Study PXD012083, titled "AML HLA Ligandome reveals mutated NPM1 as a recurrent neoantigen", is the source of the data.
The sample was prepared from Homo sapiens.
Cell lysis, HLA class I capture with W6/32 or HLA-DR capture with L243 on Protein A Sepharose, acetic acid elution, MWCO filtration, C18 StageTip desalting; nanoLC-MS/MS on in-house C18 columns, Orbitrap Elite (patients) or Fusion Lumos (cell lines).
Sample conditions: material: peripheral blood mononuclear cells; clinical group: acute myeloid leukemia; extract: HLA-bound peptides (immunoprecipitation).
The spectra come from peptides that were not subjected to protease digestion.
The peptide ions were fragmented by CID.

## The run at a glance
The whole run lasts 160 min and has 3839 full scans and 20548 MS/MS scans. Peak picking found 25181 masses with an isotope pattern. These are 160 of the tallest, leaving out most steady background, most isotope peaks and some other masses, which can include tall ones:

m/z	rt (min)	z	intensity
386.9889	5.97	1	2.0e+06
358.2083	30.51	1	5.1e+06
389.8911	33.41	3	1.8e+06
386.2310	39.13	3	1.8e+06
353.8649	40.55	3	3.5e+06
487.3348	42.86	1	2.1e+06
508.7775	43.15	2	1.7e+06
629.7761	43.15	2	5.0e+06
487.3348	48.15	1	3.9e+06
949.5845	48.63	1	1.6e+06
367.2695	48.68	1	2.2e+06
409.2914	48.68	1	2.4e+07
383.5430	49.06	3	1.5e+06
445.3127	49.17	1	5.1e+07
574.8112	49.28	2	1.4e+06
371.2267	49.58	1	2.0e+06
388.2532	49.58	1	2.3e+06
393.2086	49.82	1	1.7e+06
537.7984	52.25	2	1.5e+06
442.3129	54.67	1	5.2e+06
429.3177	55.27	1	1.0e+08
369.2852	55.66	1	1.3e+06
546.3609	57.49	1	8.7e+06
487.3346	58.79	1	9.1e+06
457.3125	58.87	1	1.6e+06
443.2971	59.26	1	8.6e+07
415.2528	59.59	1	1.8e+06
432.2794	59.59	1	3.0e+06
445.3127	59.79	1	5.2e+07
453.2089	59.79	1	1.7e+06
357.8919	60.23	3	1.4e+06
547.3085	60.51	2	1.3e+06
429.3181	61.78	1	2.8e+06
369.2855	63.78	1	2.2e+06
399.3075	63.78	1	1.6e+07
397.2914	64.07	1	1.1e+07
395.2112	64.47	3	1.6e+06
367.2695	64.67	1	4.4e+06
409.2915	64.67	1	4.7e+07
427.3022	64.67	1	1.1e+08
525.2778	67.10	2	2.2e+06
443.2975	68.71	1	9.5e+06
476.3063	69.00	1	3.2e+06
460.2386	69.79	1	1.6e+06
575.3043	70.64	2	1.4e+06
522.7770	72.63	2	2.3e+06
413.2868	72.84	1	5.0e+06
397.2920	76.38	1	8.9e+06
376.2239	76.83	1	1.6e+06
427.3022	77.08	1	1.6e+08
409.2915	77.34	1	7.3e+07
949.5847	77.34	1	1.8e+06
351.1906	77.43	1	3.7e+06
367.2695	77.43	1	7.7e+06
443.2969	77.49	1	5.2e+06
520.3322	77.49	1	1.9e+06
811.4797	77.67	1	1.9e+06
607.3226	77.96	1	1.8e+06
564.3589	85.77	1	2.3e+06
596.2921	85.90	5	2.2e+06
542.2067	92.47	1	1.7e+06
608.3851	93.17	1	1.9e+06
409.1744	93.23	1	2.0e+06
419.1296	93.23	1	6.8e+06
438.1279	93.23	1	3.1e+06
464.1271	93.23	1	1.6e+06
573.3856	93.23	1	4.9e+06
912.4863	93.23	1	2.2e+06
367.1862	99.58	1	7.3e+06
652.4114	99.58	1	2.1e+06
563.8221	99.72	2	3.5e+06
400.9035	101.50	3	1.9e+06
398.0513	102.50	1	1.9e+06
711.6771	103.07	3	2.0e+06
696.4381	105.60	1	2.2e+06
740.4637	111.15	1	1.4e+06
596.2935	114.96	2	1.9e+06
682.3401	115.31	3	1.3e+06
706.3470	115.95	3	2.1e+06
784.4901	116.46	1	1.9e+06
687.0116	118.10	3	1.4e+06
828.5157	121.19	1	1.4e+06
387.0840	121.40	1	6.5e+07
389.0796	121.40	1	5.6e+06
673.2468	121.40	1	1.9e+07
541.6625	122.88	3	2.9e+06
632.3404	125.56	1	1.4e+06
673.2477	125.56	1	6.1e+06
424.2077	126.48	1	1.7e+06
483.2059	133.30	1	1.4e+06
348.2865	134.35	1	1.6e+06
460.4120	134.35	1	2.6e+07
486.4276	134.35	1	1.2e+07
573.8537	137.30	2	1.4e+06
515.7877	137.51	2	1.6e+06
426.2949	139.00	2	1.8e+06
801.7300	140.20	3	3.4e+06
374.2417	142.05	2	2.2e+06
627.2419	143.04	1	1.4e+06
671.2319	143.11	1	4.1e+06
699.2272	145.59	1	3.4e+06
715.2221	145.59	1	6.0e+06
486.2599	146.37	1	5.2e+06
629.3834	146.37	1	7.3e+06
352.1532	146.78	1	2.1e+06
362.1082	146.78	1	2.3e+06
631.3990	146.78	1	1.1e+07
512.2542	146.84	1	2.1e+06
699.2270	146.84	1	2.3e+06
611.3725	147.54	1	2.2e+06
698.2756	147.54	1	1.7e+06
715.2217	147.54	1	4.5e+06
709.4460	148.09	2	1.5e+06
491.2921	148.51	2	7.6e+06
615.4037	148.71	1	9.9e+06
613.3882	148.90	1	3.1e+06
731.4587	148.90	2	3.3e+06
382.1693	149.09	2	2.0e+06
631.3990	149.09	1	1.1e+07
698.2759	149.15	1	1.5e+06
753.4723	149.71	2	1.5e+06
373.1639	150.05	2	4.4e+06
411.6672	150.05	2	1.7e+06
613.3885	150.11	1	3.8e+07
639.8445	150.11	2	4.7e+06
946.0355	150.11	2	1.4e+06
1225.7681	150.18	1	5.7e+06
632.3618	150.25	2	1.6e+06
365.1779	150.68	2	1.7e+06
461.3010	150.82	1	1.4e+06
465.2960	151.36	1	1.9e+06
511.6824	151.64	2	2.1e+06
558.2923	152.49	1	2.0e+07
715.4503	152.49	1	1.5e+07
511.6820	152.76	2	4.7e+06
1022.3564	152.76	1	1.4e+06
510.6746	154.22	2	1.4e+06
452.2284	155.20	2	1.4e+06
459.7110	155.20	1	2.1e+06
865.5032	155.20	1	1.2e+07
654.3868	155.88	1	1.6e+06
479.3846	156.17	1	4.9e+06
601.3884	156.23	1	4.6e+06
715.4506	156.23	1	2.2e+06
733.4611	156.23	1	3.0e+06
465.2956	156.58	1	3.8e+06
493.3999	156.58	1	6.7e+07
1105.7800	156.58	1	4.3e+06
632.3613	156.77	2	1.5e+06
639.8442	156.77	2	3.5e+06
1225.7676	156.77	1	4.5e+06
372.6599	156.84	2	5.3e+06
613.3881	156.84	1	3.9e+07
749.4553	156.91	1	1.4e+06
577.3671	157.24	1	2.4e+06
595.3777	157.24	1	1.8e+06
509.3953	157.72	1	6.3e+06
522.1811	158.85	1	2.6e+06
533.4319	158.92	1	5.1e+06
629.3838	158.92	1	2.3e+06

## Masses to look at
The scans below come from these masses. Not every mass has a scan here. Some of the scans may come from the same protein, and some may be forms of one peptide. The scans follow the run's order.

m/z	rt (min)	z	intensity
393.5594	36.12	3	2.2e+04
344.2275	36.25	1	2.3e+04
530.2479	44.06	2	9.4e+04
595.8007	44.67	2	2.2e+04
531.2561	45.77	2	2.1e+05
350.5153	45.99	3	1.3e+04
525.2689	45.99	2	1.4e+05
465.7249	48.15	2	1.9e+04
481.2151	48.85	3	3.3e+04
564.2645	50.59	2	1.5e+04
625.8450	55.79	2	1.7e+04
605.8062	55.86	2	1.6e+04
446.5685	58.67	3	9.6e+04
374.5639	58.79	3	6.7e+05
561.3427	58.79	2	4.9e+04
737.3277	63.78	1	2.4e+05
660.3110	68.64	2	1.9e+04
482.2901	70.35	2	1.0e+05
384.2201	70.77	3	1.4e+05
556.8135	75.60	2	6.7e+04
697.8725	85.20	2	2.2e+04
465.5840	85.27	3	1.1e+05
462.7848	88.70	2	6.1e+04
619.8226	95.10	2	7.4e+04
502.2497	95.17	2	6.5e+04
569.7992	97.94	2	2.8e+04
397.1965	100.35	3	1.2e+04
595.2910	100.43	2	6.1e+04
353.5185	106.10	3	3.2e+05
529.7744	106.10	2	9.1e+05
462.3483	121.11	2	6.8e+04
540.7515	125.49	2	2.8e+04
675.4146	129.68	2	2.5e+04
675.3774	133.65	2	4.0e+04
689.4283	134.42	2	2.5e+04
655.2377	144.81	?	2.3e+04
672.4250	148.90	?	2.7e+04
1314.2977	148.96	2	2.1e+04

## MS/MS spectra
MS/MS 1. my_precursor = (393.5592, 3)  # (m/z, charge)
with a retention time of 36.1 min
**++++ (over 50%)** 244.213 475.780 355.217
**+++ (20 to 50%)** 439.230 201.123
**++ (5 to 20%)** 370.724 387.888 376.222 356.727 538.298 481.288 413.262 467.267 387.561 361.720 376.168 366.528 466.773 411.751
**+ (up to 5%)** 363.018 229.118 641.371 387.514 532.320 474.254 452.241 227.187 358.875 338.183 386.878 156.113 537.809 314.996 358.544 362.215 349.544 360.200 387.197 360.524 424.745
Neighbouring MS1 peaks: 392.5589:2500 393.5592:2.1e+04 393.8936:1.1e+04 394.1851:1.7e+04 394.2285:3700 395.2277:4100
Labelled peaks: 338.18 is y2 +YR, 439.23 is y3 +T, 538.30 is y4 +V, 411.75 is y6++ +RK, 475.78 is y7++ +Q, 532.32 is y8++ +I, 355.22 is y8+++, 229.12 is b2 +DI, 641.37 is b5 +QRK, 370.72 is b6++ +V, 466.77 is y7-H2O++, 467.27 is y7-NH3++, 361.72 is b6-H2O++, 362.22 is b6-NH3++, 201.12 is a2, 387.89 is prec-NH3+++, 413.26 is internal QRK
Plausible peptides:
#1 DIQRKVTYR: 0.99

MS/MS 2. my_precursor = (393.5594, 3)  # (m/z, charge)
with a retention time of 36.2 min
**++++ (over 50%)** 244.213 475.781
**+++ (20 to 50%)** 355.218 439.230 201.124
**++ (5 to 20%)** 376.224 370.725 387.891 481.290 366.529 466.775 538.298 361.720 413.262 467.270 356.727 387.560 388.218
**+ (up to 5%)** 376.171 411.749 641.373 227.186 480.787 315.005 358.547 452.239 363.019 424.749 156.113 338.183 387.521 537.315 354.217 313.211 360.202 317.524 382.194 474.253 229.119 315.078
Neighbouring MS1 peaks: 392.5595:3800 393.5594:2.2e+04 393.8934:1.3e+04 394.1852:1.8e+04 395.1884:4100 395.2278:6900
The same precursor as scan 1 and at about the same time. The peaks in common include scan 1's b5, b6++, y2, y3, y4, y6++, y7++ and y8+++.
Labelled peaks: 338.18 is y2 +YR, 439.23 is y3 +T, 538.30 is y4 +V, 411.75 is y6++ +RK, 475.78 is y7++ +Q, 317.52 is y7+++, 355.22 is y8+++ +I, 229.12 is b2 +DI, 641.37 is b5 +QRK, 370.73 is b6++ +V, 466.78 is y7-H2O++, 467.27 is y7-NH3++, 361.72 is b6-H2O++, 201.12 is a2, 387.56 is prec-H2O+++, 413.26 is internal QRK
Plausible peptides:
#1 DIQRKVTYR: 0.99

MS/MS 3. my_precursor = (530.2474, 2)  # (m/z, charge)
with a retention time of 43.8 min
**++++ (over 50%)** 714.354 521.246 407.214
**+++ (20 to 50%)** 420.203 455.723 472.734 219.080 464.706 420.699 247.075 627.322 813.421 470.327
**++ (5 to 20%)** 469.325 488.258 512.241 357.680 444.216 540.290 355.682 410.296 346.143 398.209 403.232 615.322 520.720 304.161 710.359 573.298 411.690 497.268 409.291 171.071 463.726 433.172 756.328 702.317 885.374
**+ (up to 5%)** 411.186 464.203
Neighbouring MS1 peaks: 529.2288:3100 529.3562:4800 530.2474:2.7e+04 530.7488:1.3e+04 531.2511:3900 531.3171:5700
Labelled peaks: 304.16 is y2 +ER, 403.23 is y3 +V, 540.29 is y4 +H, 627.32 is y5 +S, 714.35 is y6 +S, 357.68 is y6++, 813.42 is y7 +V, 407.21 is y7++, 472.73 is y8++ +M, 247.08 is b2 +DM, 346.14 is b3 +V, 433.17 is b4 +S, 756.33 is b7 +SHV, 885.37 is b8 +E, 398.21 is y7-H2O++, 463.73 is y8-H2O++, 219.08 is a2, 521.25 is prec-H2O++
Plausible peptides:
#1 DMVSSHVER: 0.99

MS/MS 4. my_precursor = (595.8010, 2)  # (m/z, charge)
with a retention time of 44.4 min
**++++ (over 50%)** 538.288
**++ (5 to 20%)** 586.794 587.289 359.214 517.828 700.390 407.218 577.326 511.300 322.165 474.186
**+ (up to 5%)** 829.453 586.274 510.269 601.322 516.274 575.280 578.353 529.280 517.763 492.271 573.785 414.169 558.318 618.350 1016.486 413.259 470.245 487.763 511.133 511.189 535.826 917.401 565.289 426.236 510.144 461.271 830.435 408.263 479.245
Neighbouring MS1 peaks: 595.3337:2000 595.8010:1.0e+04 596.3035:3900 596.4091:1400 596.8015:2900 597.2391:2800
Labelled peaks: 618.35 is y5, 359.21 is y6++ +V, 487.76 is y8++ +QE, 538.29 is y9++ +T, 474.19 is b4, 1016.49 is b9, 413.26 is y3-NH3, 601.32 is y5-NH3, 700.39 is y6-NH3, 479.25 is y8-NH3++, 529.28 is y9-H2O++, 586.79 is prec-H2O++, 587.29 is prec-NH3++
Plausible peptides:
#1 DTQEVGMRVR: 0.99

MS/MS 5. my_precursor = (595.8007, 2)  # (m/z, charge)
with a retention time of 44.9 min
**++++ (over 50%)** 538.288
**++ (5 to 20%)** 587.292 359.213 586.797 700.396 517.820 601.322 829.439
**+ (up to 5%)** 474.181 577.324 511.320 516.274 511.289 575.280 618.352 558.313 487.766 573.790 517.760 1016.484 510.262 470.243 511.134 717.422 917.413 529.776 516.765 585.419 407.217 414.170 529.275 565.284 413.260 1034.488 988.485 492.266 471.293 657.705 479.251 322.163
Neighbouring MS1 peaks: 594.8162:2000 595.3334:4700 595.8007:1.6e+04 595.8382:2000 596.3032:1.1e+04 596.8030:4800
The same precursor as scan 4 and at about the same time. Recurring here: that scan's b4, b9, y5, y6++, y8++ and y9++.
Labelled peaks: 618.35 is y5, 717.42 is y6 +V, 359.21 is y6++, 487.77 is y8++ +QE, 538.29 is y9++ +T, 474.18 is b4, 917.41 is b8, 1016.48 is b9 +V, 413.26 is y3-NH3, 601.32 is y5-NH3, 700.40 is y6-NH3, 829.44 is y7-NH3, 479.25 is y8-NH3++, 529.28 is y9-H2O++, 529.78 is y9-NH3++, 988.49 is a9, 586.80 is prec-H2O++, 587.29 is prec-NH3++
Plausible peptides:
#1 DTQEVGMRVR: 0.99

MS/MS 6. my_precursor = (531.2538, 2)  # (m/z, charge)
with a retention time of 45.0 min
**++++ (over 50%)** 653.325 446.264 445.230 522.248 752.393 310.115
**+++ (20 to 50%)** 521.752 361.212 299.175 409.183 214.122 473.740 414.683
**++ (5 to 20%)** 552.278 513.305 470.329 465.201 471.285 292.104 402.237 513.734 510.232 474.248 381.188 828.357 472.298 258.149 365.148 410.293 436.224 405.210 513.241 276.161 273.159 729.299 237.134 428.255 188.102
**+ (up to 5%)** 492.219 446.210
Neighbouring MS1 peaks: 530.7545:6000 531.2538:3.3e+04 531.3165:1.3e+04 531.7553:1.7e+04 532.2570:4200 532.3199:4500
Labelled peaks: 405.21 is y3 +TER, 552.28 is y4 +F, 653.33 is y5 +T, 752.39 is y6 +V, 445.23 is y7++ +H, 473.74 is y8++ +G, 310.12 is b3 +DGH, 409.18 is b4 +V, 510.23 is b5 +T, 436.22 is y7-H2O++, 292.10 is b3-H2O, 492.22 is b5-H2O, 381.19 is a4, 522.25 is prec-H2O++, 237.13 is internal HV
Plausible peptides:
#1 DGHVTFTER: 0.99

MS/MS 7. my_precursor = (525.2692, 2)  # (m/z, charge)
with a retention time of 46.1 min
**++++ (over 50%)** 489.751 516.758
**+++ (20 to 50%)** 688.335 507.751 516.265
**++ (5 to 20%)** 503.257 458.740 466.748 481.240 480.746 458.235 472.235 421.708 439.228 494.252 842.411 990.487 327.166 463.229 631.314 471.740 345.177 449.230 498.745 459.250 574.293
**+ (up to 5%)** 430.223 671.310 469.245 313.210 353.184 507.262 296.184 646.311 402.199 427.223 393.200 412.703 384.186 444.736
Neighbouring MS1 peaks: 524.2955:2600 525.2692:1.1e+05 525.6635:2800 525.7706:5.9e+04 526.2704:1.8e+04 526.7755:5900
Labelled peaks: 345.18 is y4, 402.20 is y5 +G, 313.21 is b2 +RR, 353.18 is b6++, 430.22 is b8++ +PG, 480.75 is b9++ +T, 327.17 is y4-H2O, 384.19 is y5-H2O, 296.18 is b2-NH3, 427.22 is b3-NH3, 574.29 is b4-NH3, 631.31 is b5-NH3, 688.34 is b6-NH3, 393.20 is b7-NH3++, 842.41 is b8-NH3, 421.71 is b8-NH3++, 471.74 is b9-H2O++, 472.24 is b9-NH3++, 516.27 is prec-H2O++, 516.76 is prec-NH3++
Plausible peptides:
#1 RRMFGGPGTA: 0.99

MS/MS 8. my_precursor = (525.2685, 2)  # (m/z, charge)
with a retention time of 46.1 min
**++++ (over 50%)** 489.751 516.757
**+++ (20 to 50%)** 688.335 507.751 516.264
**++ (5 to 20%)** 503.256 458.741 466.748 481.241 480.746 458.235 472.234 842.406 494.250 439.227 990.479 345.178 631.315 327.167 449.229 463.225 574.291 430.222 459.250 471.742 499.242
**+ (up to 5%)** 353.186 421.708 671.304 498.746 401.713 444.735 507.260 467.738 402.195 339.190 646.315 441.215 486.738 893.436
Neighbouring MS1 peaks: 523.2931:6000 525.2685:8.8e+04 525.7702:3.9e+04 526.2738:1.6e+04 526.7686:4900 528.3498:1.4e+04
The same precursor as scan 7 and at about the same time. The peaks in common include that scan's b6++, b8++, b9++, y4 and y5.
Labelled peaks: 345.18 is y4, 402.20 is y5 +G, 893.44 is y9, 353.19 is b6++, 401.71 is b7++ +P, 430.22 is b8++ +G, 480.75 is b9++ +T, 327.17 is y4-H2O, 441.22 is y6-H2O, 574.29 is b4-NH3, 631.32 is b5-NH3, 688.34 is b6-NH3, 842.41 is b8-NH3, 421.71 is b8-NH3++, 471.74 is b9-H2O++, 472.23 is b9-NH3++, 516.26 is prec-H2O++, 516.76 is prec-NH3++
Plausible peptides:
#1 RRMFGGPGTA: 0.99

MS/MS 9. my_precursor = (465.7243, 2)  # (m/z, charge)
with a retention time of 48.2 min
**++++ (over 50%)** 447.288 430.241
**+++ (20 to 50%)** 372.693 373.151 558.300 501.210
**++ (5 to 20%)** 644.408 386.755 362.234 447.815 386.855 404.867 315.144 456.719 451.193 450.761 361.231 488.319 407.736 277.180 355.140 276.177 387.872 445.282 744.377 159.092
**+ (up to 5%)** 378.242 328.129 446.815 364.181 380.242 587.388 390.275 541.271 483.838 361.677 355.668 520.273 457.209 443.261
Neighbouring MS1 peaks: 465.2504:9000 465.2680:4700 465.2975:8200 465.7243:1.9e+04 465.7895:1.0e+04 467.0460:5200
Labelled peaks: 430.24 is y4, 558.30 is y5 +Q, 744.38 is y6 +W, 372.69 is y6++, 373.15 is b3 +DAW, 501.21 is b4 +Q, 541.27 is y5-NH3, 364.18 is y6-NH3++, 355.14 is b3-H2O, 456.72 is prec-H2O++, 457.21 is prec-NH3++, 315.14 is internal WQ, 159.09 is immonium W
Plausible peptides:
#1 DAWQPTGR: 0.90

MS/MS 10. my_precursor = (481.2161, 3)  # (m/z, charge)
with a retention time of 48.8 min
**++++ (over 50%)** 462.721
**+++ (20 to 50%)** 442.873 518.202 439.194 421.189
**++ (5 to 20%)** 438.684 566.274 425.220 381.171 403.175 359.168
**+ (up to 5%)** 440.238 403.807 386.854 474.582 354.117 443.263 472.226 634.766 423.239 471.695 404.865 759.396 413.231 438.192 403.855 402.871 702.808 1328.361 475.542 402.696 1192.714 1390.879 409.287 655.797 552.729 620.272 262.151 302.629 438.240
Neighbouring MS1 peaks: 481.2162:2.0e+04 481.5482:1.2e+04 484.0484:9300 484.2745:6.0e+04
Labelled peaks: 566.27 is y4, 462.72 is y7++ +SRD, 442.87 is y10+++ +MRD, 403.18 is b3 +DMR, 518.20 is b4 +D, 381.17 is b6++ +SR, 438.68 is b7++ +D, 552.73 is b9++ +PM, 475.54 is prec-NH3+++, 359.17 is internal RDS
Plausible peptides:
#1 DMRDSRDPMYR: 0.98

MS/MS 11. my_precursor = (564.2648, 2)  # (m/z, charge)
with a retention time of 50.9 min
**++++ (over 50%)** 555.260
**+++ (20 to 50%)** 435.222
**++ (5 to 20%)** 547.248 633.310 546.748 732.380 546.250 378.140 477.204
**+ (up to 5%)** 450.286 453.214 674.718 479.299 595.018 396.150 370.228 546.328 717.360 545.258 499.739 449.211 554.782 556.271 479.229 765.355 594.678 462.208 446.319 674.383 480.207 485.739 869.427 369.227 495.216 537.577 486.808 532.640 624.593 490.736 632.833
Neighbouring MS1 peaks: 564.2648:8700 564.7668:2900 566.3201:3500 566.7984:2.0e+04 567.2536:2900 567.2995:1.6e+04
Labelled peaks: 633.31 is y5, 732.38 is y6 +V, 869.43 is y7 +H, 435.22 is y7++, 499.74 is y8++ +E, 396.15 is b3 +EEH, 495.22 is b4 +V, 765.36 is b6 +NR, 490.74 is y8-H2O++, 378.14 is b3-H2O, 477.20 is b4-H2O, 453.21 is b8-H2O++, 555.26 is prec-H2O++
Plausible peptides:
#1 EEHVNRTGW: 0.99

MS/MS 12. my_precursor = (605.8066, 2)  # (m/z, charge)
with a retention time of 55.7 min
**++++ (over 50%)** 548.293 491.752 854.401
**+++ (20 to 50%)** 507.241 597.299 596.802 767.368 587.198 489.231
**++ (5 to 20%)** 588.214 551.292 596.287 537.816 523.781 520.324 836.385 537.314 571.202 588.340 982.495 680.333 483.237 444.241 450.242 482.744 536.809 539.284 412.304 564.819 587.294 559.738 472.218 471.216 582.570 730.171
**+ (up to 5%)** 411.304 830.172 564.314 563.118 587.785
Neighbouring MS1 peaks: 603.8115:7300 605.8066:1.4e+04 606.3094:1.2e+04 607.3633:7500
Labelled peaks: 450.24 is y4, 551.29 is y5 +T, 680.33 is y6 +E, 767.37 is y7 +S, 854.40 is y8 +S, 982.50 is y9 +K, 491.75 is y9++, 548.29 is y10++ +I, 444.24 is b4, 836.39 is y8-H2O, 482.74 is y9-H2O++, 483.24 is y9-NH3++, 539.28 is y10-H2O++, 596.80 is prec-H2O++, 597.30 is prec-NH3++
Plausible peptides:
#1 DIKSSETGAFR: 0.99

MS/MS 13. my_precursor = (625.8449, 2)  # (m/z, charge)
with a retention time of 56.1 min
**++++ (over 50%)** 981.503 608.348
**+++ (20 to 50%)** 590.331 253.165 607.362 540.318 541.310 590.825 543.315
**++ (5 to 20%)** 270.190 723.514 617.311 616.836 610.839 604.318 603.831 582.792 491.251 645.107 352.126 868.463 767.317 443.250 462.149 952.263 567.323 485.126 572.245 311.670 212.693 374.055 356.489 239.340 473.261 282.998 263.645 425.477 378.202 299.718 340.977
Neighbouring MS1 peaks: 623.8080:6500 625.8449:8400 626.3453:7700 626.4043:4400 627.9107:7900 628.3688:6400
Labelled peaks: no ion series assigned
Plausible peptides: unidentified

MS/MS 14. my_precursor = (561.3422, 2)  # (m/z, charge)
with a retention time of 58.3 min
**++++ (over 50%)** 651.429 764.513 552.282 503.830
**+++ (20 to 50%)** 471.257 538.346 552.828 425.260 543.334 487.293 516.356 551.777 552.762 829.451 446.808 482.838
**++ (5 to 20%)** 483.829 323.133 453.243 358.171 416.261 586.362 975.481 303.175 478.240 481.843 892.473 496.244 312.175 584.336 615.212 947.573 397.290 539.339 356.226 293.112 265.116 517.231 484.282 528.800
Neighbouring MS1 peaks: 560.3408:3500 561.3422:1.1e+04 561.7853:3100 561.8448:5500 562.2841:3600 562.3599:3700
Labelled peaks: 312.18 is y2 +HR, 425.26 is y3 +I, 538.35 is y4 +I, 651.43 is y5 +I, 764.51 is y6 +I, 446.81 is y7++ +K, 503.83 is y8++ +N, 358.17 is b3 +DNK, 471.26 is b4 +I, 584.34 is b5 +I, 947.57 is b8 +IIH, 453.24 is b4-H2O, 552.83 is prec-NH3++, 356.23 is internal NKI
Plausible peptides:
#1 DNKIIIIHR: 0.99

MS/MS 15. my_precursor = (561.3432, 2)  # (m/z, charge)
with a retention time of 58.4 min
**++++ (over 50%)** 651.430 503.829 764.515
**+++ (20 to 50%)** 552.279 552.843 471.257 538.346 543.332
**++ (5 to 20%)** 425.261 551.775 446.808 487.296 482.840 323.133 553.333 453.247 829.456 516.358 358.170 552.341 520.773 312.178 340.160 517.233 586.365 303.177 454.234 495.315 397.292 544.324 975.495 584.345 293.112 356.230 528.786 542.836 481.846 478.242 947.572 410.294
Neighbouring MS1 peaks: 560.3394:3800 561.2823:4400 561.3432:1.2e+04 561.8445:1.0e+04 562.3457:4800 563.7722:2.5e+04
Same precursor as scan 14 and at about the same time. The peaks in common include that scan's b8, y2, y3, y4, y5, y6, y7++ and y8++.
Labelled peaks: 312.18 is y2 +HR, 425.26 is y3 +I, 538.35 is y4 +I, 651.43 is y5 +I, 764.52 is y6 +I, 446.81 is y7++ +K, 503.83 is y8++ +N, 358.17 is b3 +DNK, 471.26 is b4 +I, 584.35 is b5 +I, 947.57 is b8 +IIH, 495.32 is y8-NH3++, 340.16 is b3-H2O, 453.25 is b4-H2O, 454.23 is b4-NH3, 552.34 is prec-H2O++, 356.23 is internal NKI
Plausible peptides:
#1 DNKIIIIHR: 0.99

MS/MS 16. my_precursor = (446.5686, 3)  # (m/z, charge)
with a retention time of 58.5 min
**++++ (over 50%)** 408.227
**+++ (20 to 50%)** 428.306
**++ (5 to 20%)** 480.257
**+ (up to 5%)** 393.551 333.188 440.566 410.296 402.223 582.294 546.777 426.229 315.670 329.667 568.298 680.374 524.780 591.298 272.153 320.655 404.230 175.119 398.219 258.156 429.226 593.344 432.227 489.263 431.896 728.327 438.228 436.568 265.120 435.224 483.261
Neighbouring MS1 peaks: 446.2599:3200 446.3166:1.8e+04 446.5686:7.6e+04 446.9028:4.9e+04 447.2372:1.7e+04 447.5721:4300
Labelled peaks: 175.12 is y1 +R, 333.19 is y3 +SA, 480.26 is y4 +F, 593.34 is y5 +L, 680.37 is y6 +S, 483.26 is y8++ +RE, 408.23 is y10+++ +TR, 329.67 is b5++, 546.78 is b9++, 582.29 is b10++ +A, 728.33 is b6-NH3, 440.57 is prec-H2O+++
Plausible peptides:
#1 DTRRESLFSAR: 0.90

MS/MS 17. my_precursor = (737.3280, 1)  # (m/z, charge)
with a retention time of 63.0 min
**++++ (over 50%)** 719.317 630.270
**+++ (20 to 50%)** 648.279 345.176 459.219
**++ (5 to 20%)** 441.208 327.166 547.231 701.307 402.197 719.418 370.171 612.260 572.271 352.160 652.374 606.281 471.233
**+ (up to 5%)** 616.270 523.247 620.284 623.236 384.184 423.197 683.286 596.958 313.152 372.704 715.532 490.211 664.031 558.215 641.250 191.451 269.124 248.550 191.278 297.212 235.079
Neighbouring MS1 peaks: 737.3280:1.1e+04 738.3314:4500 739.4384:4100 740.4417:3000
Labelled peaks: 345.18 is y4, 402.20 is y5 +G, 459.22 is y6 +G, 606.28 is y7 +F, 490.21 is b5, 547.23 is b6 +G, 648.28 is b7 +T, 327.17 is y4-H2O, 384.18 is y5-H2O, 441.21 is y6-H2O, 630.27 is b7-H2O, 620.28 is a7, 719.32 is prec-H2O, 269.12 is internal GGPG, 313.15 is internal GPGT
Plausible peptides:
#1 MFGGPGTA: 0.99

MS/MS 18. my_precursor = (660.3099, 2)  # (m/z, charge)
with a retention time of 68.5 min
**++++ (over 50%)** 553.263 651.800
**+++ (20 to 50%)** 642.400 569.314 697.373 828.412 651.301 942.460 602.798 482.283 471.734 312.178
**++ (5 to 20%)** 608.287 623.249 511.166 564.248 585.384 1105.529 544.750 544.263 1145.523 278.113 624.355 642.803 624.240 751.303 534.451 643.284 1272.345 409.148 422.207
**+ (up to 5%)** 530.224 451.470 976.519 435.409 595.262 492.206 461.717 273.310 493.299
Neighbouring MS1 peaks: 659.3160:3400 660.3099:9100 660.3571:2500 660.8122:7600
Labelled peaks: 312.18 is y2 +HR, 482.28 is y4 +GI, 569.31 is y5 +S, 697.37 is y6 +Q, 828.41 is y7 +M, 942.46 is y8 +N, 471.73 is y8++, 1105.53 is y9 +Y, 553.26 is y9++, 602.80 is y10++ +V, 492.21 is b4, 623.25 is b5 +M, 751.30 is b6 +Q, 544.26 is y9-H2O++, 544.75 is y9-NH3++, 564.25 is b10-H2O++, 651.30 is prec-H2O++, 651.80 is prec-NH3++, 278.11 is internal YN
Plausible peptides:
#1 DVYNMQSGIHR: 0.99

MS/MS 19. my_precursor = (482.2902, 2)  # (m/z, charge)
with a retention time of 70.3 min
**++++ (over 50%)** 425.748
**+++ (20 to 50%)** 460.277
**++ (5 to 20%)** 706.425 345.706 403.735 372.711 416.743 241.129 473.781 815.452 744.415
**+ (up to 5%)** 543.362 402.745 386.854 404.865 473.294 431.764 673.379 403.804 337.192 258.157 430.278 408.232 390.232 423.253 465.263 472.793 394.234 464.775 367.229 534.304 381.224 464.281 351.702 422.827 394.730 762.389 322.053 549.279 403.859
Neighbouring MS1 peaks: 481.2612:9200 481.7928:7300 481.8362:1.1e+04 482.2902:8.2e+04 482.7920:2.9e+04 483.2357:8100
Labelled peaks: 430.28 is y4, 543.36 is y5 +L, 706.43 is y6 +Y, 431.76 is y7++ +R, 258.16 is b2 +TR, 534.30 is b4 +YL, 345.71 is b5++ +R, 381.22 is b6++ +A, 416.74 is b7++ +A, 423.25 is y7-NH3++, 241.13 is b2-NH3, 673.38 is b5-NH3, 337.19 is b5-NH3++, 744.42 is b6-NH3, 372.71 is b6-NH3++, 815.45 is b7-NH3, 408.23 is b7-NH3++, 473.78 is prec-NH3++
Plausible peptides:
#1 TRYLRAAL: 0.99

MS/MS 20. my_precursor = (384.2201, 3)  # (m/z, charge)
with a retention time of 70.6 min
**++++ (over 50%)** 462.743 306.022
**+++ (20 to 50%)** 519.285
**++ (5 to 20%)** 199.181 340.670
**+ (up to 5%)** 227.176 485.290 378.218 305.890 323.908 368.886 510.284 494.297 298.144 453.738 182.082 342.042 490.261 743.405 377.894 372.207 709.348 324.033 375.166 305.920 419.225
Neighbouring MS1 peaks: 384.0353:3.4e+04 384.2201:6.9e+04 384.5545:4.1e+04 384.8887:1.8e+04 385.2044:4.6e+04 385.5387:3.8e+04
Labelled peaks: 182.08 is y1 +Y, 709.35 is y5, 419.23 is y6++ +K, 462.74 is y7++ +S, 519.29 is y8++ +I, 227.18 is b2 +LI, 485.29 is b8++, 453.74 is y7-H2O++, 510.28 is y8-H2O++, 199.18 is a2, 378.22 is prec-H2O+++
Plausible peptides:
#1 LISKIREEY: 0.50
#2 LLSKIREEY: 0.50

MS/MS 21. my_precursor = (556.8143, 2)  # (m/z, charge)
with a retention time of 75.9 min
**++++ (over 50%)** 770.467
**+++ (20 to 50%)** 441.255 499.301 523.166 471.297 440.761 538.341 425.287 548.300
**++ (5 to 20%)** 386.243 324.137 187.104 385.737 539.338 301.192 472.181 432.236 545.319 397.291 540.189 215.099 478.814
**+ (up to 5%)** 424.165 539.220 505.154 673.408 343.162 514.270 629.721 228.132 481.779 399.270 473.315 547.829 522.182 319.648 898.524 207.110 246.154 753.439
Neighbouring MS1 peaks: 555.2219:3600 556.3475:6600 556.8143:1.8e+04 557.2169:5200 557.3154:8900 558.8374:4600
Labelled peaks: 246.15 is y2 +AR, 432.24 is y3 +W, 545.32 is y4 +L, 673.41 is y5 +K, 770.47 is y6 +P, 385.74 is y6++, 898.52 is y7 +Q, 499.30 is y8++ +V, 215.10 is b2 +DV, 343.16 is b3 +Q, 753.44 is y6-NH3, 441.26 is y7-NH3++, 548.30 is prec-NH3++, 228.13 is internal VQ
Plausible peptides:
#1 DVQPKLWAR: 0.99

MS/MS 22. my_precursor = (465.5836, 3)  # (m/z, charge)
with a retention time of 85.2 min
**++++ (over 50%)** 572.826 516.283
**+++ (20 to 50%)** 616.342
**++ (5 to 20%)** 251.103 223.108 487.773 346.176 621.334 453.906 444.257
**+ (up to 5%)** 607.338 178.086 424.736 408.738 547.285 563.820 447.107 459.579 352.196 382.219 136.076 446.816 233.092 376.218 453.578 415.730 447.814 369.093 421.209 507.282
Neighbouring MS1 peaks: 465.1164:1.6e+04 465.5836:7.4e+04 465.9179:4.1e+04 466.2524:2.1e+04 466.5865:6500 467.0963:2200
Labelled peaks: 547.29 is y5, 352.20 is y6++ +R, 408.74 is y7++ +L, 444.26 is y8++ +A, 487.77 is y9++ +S, 516.28 is y10++ +G, 572.83 is y11++ +L, 382.22 is y11+++, 616.34 is y12++ +S, 251.10 is b2 +YS, 421.21 is b4 +LG, 424.74 is b8++, 507.28 is y10-H2O++, 563.82 is y11-H2O++, 607.34 is y12-H2O++, 233.09 is b2-H2O, 346.18 is b3-H2O, 415.73 is b8-H2O++, 223.11 is a2, 459.58 is prec-H2O+++, 136.08 is immonium Y
Plausible peptides:
#1 YSLGSALRPSTSR: 0.99

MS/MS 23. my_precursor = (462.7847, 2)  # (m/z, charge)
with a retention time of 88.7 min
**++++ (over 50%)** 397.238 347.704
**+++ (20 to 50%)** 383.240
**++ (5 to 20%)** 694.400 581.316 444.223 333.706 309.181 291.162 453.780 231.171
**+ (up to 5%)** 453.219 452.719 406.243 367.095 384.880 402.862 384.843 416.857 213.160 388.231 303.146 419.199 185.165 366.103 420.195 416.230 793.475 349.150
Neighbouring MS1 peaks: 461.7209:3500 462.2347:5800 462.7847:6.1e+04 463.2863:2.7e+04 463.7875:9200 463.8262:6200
Labelled peaks: 231.17 is y2 +VL, 581.32 is b5, 291.16 is b5++, 694.40 is b6 +L, 347.70 is b6++, 793.48 is b7 +V, 397.24 is b7++, 213.16 is y2-H2O, 388.23 is b7-H2O++, 453.78 is prec-H2O++
Plausible peptides:
#1 SRISHLVL: 0.90

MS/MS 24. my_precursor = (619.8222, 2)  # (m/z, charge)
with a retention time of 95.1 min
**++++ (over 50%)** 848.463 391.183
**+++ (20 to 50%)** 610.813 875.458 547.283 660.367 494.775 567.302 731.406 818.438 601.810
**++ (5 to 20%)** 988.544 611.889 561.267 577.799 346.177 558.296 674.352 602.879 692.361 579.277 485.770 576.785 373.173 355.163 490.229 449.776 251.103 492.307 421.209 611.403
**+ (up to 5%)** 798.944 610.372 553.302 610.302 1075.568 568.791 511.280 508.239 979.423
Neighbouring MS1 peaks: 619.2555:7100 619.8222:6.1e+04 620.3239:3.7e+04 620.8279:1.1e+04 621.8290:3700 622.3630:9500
Relative to scan 22, the neutral mass is about 156.10 Da lighter. Shared peaks include that scan's b2 and b4. Moved by the same mass, divided by the ion's charge: scan 22's y5 to 391.18 (y4 here), y11++ to 494.78 (y10++ here).
Labelled peaks: 391.18 is y4, 547.28 is y5 +R, 660.37 is y6 +L, 731.41 is y7 +A, 818.44 is y8 +S, 875.46 is y9 +G, 988.54 is y10 +L, 494.78 is y10++, 1075.57 is y11 +S, 251.10 is b2 +YS, 421.21 is b4 +LG, 508.24 is b5 +S, 579.28 is b6 +A, 692.36 is b7 +L, 848.46 is b8 +R, 567.30 is b11++ +PST, 373.17 is y4-H2O, 485.77 is y10-H2O++, 346.18 is b3-H2O, 490.23 is b5-H2O, 561.27 is b6-H2O, 674.35 is b7-H2O, 558.30 is b11-H2O++, 610.81 is prec-H2O++
Plausible peptides:
#1 YSLGSALRPSTS: 0.99

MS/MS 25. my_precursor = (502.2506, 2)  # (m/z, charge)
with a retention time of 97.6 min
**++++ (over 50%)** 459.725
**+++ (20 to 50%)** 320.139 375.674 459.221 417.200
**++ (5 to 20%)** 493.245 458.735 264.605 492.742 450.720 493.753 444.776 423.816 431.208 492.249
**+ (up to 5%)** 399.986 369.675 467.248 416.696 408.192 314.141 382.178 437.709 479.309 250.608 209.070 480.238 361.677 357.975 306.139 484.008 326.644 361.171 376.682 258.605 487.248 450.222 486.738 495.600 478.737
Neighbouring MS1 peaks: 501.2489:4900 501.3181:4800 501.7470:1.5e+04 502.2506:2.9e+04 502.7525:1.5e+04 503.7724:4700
Labelled peaks: no ion series assigned
Plausible peptides: none found

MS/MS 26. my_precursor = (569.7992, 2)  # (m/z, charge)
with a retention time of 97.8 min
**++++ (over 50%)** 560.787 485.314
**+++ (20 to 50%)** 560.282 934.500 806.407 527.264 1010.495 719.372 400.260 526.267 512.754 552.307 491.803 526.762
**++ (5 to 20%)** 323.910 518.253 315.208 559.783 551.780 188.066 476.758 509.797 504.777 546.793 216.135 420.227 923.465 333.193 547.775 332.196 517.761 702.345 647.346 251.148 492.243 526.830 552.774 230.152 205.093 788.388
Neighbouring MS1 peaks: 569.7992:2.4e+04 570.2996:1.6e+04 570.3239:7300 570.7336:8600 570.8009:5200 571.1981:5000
Labelled peaks: 333.19 is y2 +KW, 420.23 is y3 +S, 647.35 is y5 +NI, 923.47 is y7 +FE, 1010.50 is y8 +S, 216.14 is b2 +KS, 492.24 is b4 +FE, 719.37 is b6 +NI, 806.41 is b7 +S, 934.50 is b8 +K, 702.35 is b6-NH3, 788.39 is b7-H2O, 560.79 is prec-H2O++
Plausible peptides:
#1 KSFENISKW: 0.99

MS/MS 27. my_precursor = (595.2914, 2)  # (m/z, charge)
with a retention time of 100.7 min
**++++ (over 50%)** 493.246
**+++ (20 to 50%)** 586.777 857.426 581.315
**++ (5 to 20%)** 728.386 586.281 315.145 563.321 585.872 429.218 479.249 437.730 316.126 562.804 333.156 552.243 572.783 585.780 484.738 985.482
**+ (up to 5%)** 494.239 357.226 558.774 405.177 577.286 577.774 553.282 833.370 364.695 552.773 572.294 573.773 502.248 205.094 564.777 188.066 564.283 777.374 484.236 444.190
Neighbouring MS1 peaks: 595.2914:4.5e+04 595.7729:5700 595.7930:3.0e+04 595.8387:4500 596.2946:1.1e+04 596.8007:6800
Labelled peaks: 205.09 is y1 +W, 333.16 is y2 +Q, 357.23 is b3 +SLR, 581.32 is b5 +SH, 728.39 is b6 +F, 364.70 is b6++, 857.43 is b7 +E, 429.22 is b7++, 985.48 is b8 +Q, 493.25 is b8++, 315.15 is y2-H2O, 316.13 is y2-NH3, 444.19 is y3-H2O, 564.28 is b5-NH3, 484.24 is b8-H2O++, 484.74 is b8-NH3++, 586.28 is prec-H2O++, 586.78 is prec-NH3++, 405.18 is internal FEQ
Plausible peptides:
#1 SLRSHFEQW: 0.99

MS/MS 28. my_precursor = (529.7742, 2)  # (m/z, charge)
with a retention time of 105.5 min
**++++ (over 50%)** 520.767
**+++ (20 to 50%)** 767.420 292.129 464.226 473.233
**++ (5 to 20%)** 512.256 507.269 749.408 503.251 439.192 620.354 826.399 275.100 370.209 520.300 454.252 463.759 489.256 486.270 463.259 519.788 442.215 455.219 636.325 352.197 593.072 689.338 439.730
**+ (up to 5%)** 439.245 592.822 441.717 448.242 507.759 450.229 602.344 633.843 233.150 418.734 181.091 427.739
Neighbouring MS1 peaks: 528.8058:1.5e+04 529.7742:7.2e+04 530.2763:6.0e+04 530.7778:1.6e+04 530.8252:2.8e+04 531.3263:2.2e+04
Labelled peaks: 233.15 is y2 +TL, 370.21 is y3 +H, 507.27 is y4 +H, 620.35 is y5 +L, 767.42 is y6 +F, 448.24 is y7++ +Q, 292.13 is b2 +YQ, 439.19 is b3 +F, 689.34 is b5 +LH, 826.40 is b6 +H, 464.23 is b7++ +T, 352.20 is y3-H2O, 489.26 is y4-H2O, 602.34 is y5-H2O, 749.41 is y6-H2O, 439.73 is y7-NH3++, 275.10 is b2-NH3, 455.22 is b7-H2O++, 520.77 is prec-H2O++
Plausible peptides:
#1 YQFLHHTL: 0.99

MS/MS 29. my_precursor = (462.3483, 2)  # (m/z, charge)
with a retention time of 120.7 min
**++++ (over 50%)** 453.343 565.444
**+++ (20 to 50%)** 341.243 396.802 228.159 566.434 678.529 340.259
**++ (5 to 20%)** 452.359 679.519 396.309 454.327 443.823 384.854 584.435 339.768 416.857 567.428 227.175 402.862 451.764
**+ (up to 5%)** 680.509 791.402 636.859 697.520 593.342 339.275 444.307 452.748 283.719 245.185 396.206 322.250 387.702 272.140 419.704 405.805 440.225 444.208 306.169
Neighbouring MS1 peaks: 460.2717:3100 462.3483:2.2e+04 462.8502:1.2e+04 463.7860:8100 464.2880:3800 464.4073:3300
Labelled peaks: 245.19 is y2 +LL, 584.44 is y5 +LLL, 697.52 is y6 +L, 227.18 is b2 +LL, 340.26 is b3 +L, 453.34 is b4 +L, 566.43 is b5 +L, 679.52 is b6 +L, 322.25 is b3-H2O
Plausible peptides:
#1 LLLLLLLL: 0.15
#2 ILLLLLLL: 0.15
#3 LLLLLILL: 0.05

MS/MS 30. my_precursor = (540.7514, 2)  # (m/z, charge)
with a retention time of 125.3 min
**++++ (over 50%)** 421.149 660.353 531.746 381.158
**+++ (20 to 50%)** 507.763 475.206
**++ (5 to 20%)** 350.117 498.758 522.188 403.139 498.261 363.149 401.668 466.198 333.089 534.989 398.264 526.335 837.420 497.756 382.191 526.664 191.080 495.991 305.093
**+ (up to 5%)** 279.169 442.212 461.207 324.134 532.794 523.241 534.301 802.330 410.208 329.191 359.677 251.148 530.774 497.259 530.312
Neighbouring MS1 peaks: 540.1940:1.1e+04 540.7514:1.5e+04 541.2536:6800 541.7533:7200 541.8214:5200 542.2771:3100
Labelled peaks: no ion series assigned
Plausible peptides: no reliable match

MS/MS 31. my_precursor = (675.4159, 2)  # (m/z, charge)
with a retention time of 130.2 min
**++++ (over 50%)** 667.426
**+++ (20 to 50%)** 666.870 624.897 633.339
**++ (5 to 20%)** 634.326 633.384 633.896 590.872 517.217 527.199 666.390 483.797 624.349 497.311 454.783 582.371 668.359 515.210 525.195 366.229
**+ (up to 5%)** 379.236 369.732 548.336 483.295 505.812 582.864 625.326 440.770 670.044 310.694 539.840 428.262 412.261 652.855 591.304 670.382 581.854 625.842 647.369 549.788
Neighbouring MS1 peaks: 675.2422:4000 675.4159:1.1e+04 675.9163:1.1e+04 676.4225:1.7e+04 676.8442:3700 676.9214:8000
Labelled peaks: no ion series assigned
Plausible peptides: no reliable match

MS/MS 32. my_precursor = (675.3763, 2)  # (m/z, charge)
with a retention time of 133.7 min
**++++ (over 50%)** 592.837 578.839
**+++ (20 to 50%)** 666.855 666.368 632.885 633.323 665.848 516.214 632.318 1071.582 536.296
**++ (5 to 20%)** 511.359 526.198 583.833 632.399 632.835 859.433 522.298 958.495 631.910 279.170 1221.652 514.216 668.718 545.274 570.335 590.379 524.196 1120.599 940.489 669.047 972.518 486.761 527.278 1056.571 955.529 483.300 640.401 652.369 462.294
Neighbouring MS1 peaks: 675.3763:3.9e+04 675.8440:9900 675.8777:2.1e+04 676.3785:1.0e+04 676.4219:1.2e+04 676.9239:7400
Labelled peaks: 279.17 is y2 +IF, 1120.60 is y9, 1221.65 is y10 +T, 545.27 is b4, 859.43 is b7 +EGK, 958.50 is b8 +V, 1071.58 is b9 +L, 536.30 is b9++, 592.84 is b10++ +I, 940.49 is b8-H2O, 583.83 is b10-H2O++, 666.37 is prec-H2O++, 666.86 is prec-NH3++
Plausible peptides:
#1 KTWEEGKVLIF: 0.99

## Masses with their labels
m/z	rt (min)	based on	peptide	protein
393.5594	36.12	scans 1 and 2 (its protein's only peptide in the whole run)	DIQRKVTYR	RABL2A (rests on one peptide)
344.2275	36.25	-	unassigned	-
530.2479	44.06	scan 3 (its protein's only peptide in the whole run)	DMVSSHVER	AIRIM (rests on one peptide)
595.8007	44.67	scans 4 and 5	DTQEVGMRVR	BAHCC1
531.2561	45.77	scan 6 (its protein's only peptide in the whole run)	DGHVTFTER	TANGO2 (rests on one peptide)
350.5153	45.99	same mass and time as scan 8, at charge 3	RRMFGGPGTA	VIM
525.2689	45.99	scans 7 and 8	RRMFGGPGTA	VIM
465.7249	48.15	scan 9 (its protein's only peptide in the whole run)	DAWQPTGR	ZBTB46 (rests on one peptide)
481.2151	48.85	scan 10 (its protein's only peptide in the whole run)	DMRDSRDPMYR	NCOA5 (rests on one peptide)
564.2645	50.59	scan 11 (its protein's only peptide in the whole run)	EEHVNRTGW	KANSL3 (rests on one peptide)
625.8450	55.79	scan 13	unassigned	-
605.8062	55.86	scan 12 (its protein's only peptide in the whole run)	DIKSSETGAFR	UIMC1 (rests on one peptide)
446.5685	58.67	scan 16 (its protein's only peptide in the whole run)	DTRRESLFSAR	P2RY8 (rests on one peptide)
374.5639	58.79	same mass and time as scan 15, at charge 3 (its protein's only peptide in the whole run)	DNKIIIIHR	WDR75 (rests on one peptide)
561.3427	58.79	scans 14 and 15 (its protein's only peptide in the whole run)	DNKIIIIHR	WDR75 (rests on one peptide)
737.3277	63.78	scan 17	MFGGPGTA	VIM
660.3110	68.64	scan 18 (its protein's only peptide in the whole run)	DVYNMQSGIHR	WDR36 (rests on one peptide)
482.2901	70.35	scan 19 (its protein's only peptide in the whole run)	TRYLRAAL	CLEC11A (rests on one peptide)
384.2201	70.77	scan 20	LISKIREEY (I or L uncertain)	TUBB (or a close relative)
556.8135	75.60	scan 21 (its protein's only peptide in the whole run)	DVQPKLWAR	NDUFA2 (rests on one peptide)
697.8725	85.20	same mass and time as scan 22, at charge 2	YSLGSALRPSTSR	VIM
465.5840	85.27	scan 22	YSLGSALRPSTSR	VIM
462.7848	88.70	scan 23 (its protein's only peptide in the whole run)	SRISHLVL	TOR1AIP1 (or a close relative) (rests on one peptide)
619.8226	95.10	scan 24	YSLGSALRPSTS	VIM
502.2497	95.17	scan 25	unassigned	-
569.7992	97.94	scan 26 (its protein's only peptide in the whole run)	KSFENISKW	RAB10 (rests on one peptide)
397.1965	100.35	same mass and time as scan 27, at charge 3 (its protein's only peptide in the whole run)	SLRSHFEQW	HNRNPA1 (or a close relative) (rests on one peptide)
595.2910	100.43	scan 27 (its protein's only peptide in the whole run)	SLRSHFEQW	HNRNPA1 (or a close relative) (rests on one peptide)
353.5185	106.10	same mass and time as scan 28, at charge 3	YQFLHHTL	PTPN7
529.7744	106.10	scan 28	YQFLHHTL	PTPN7
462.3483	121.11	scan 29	LLLLLLLL (only a guess)	CSF1R (or a close relative), if the peptide is right
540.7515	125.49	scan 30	unassigned	-
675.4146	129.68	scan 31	unassigned	-
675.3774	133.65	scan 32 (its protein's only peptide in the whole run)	KTWEEGKVLIF	ASPH (rests on one peptide)
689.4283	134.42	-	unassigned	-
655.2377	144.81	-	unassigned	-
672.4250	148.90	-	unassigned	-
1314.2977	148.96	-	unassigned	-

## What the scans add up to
- Scans 7, 8, 17, 22 and 24: 4 peptides of Vimentin (VIM, P08670). These scans cover residues 12-21 and 38-50 of its 466 residues.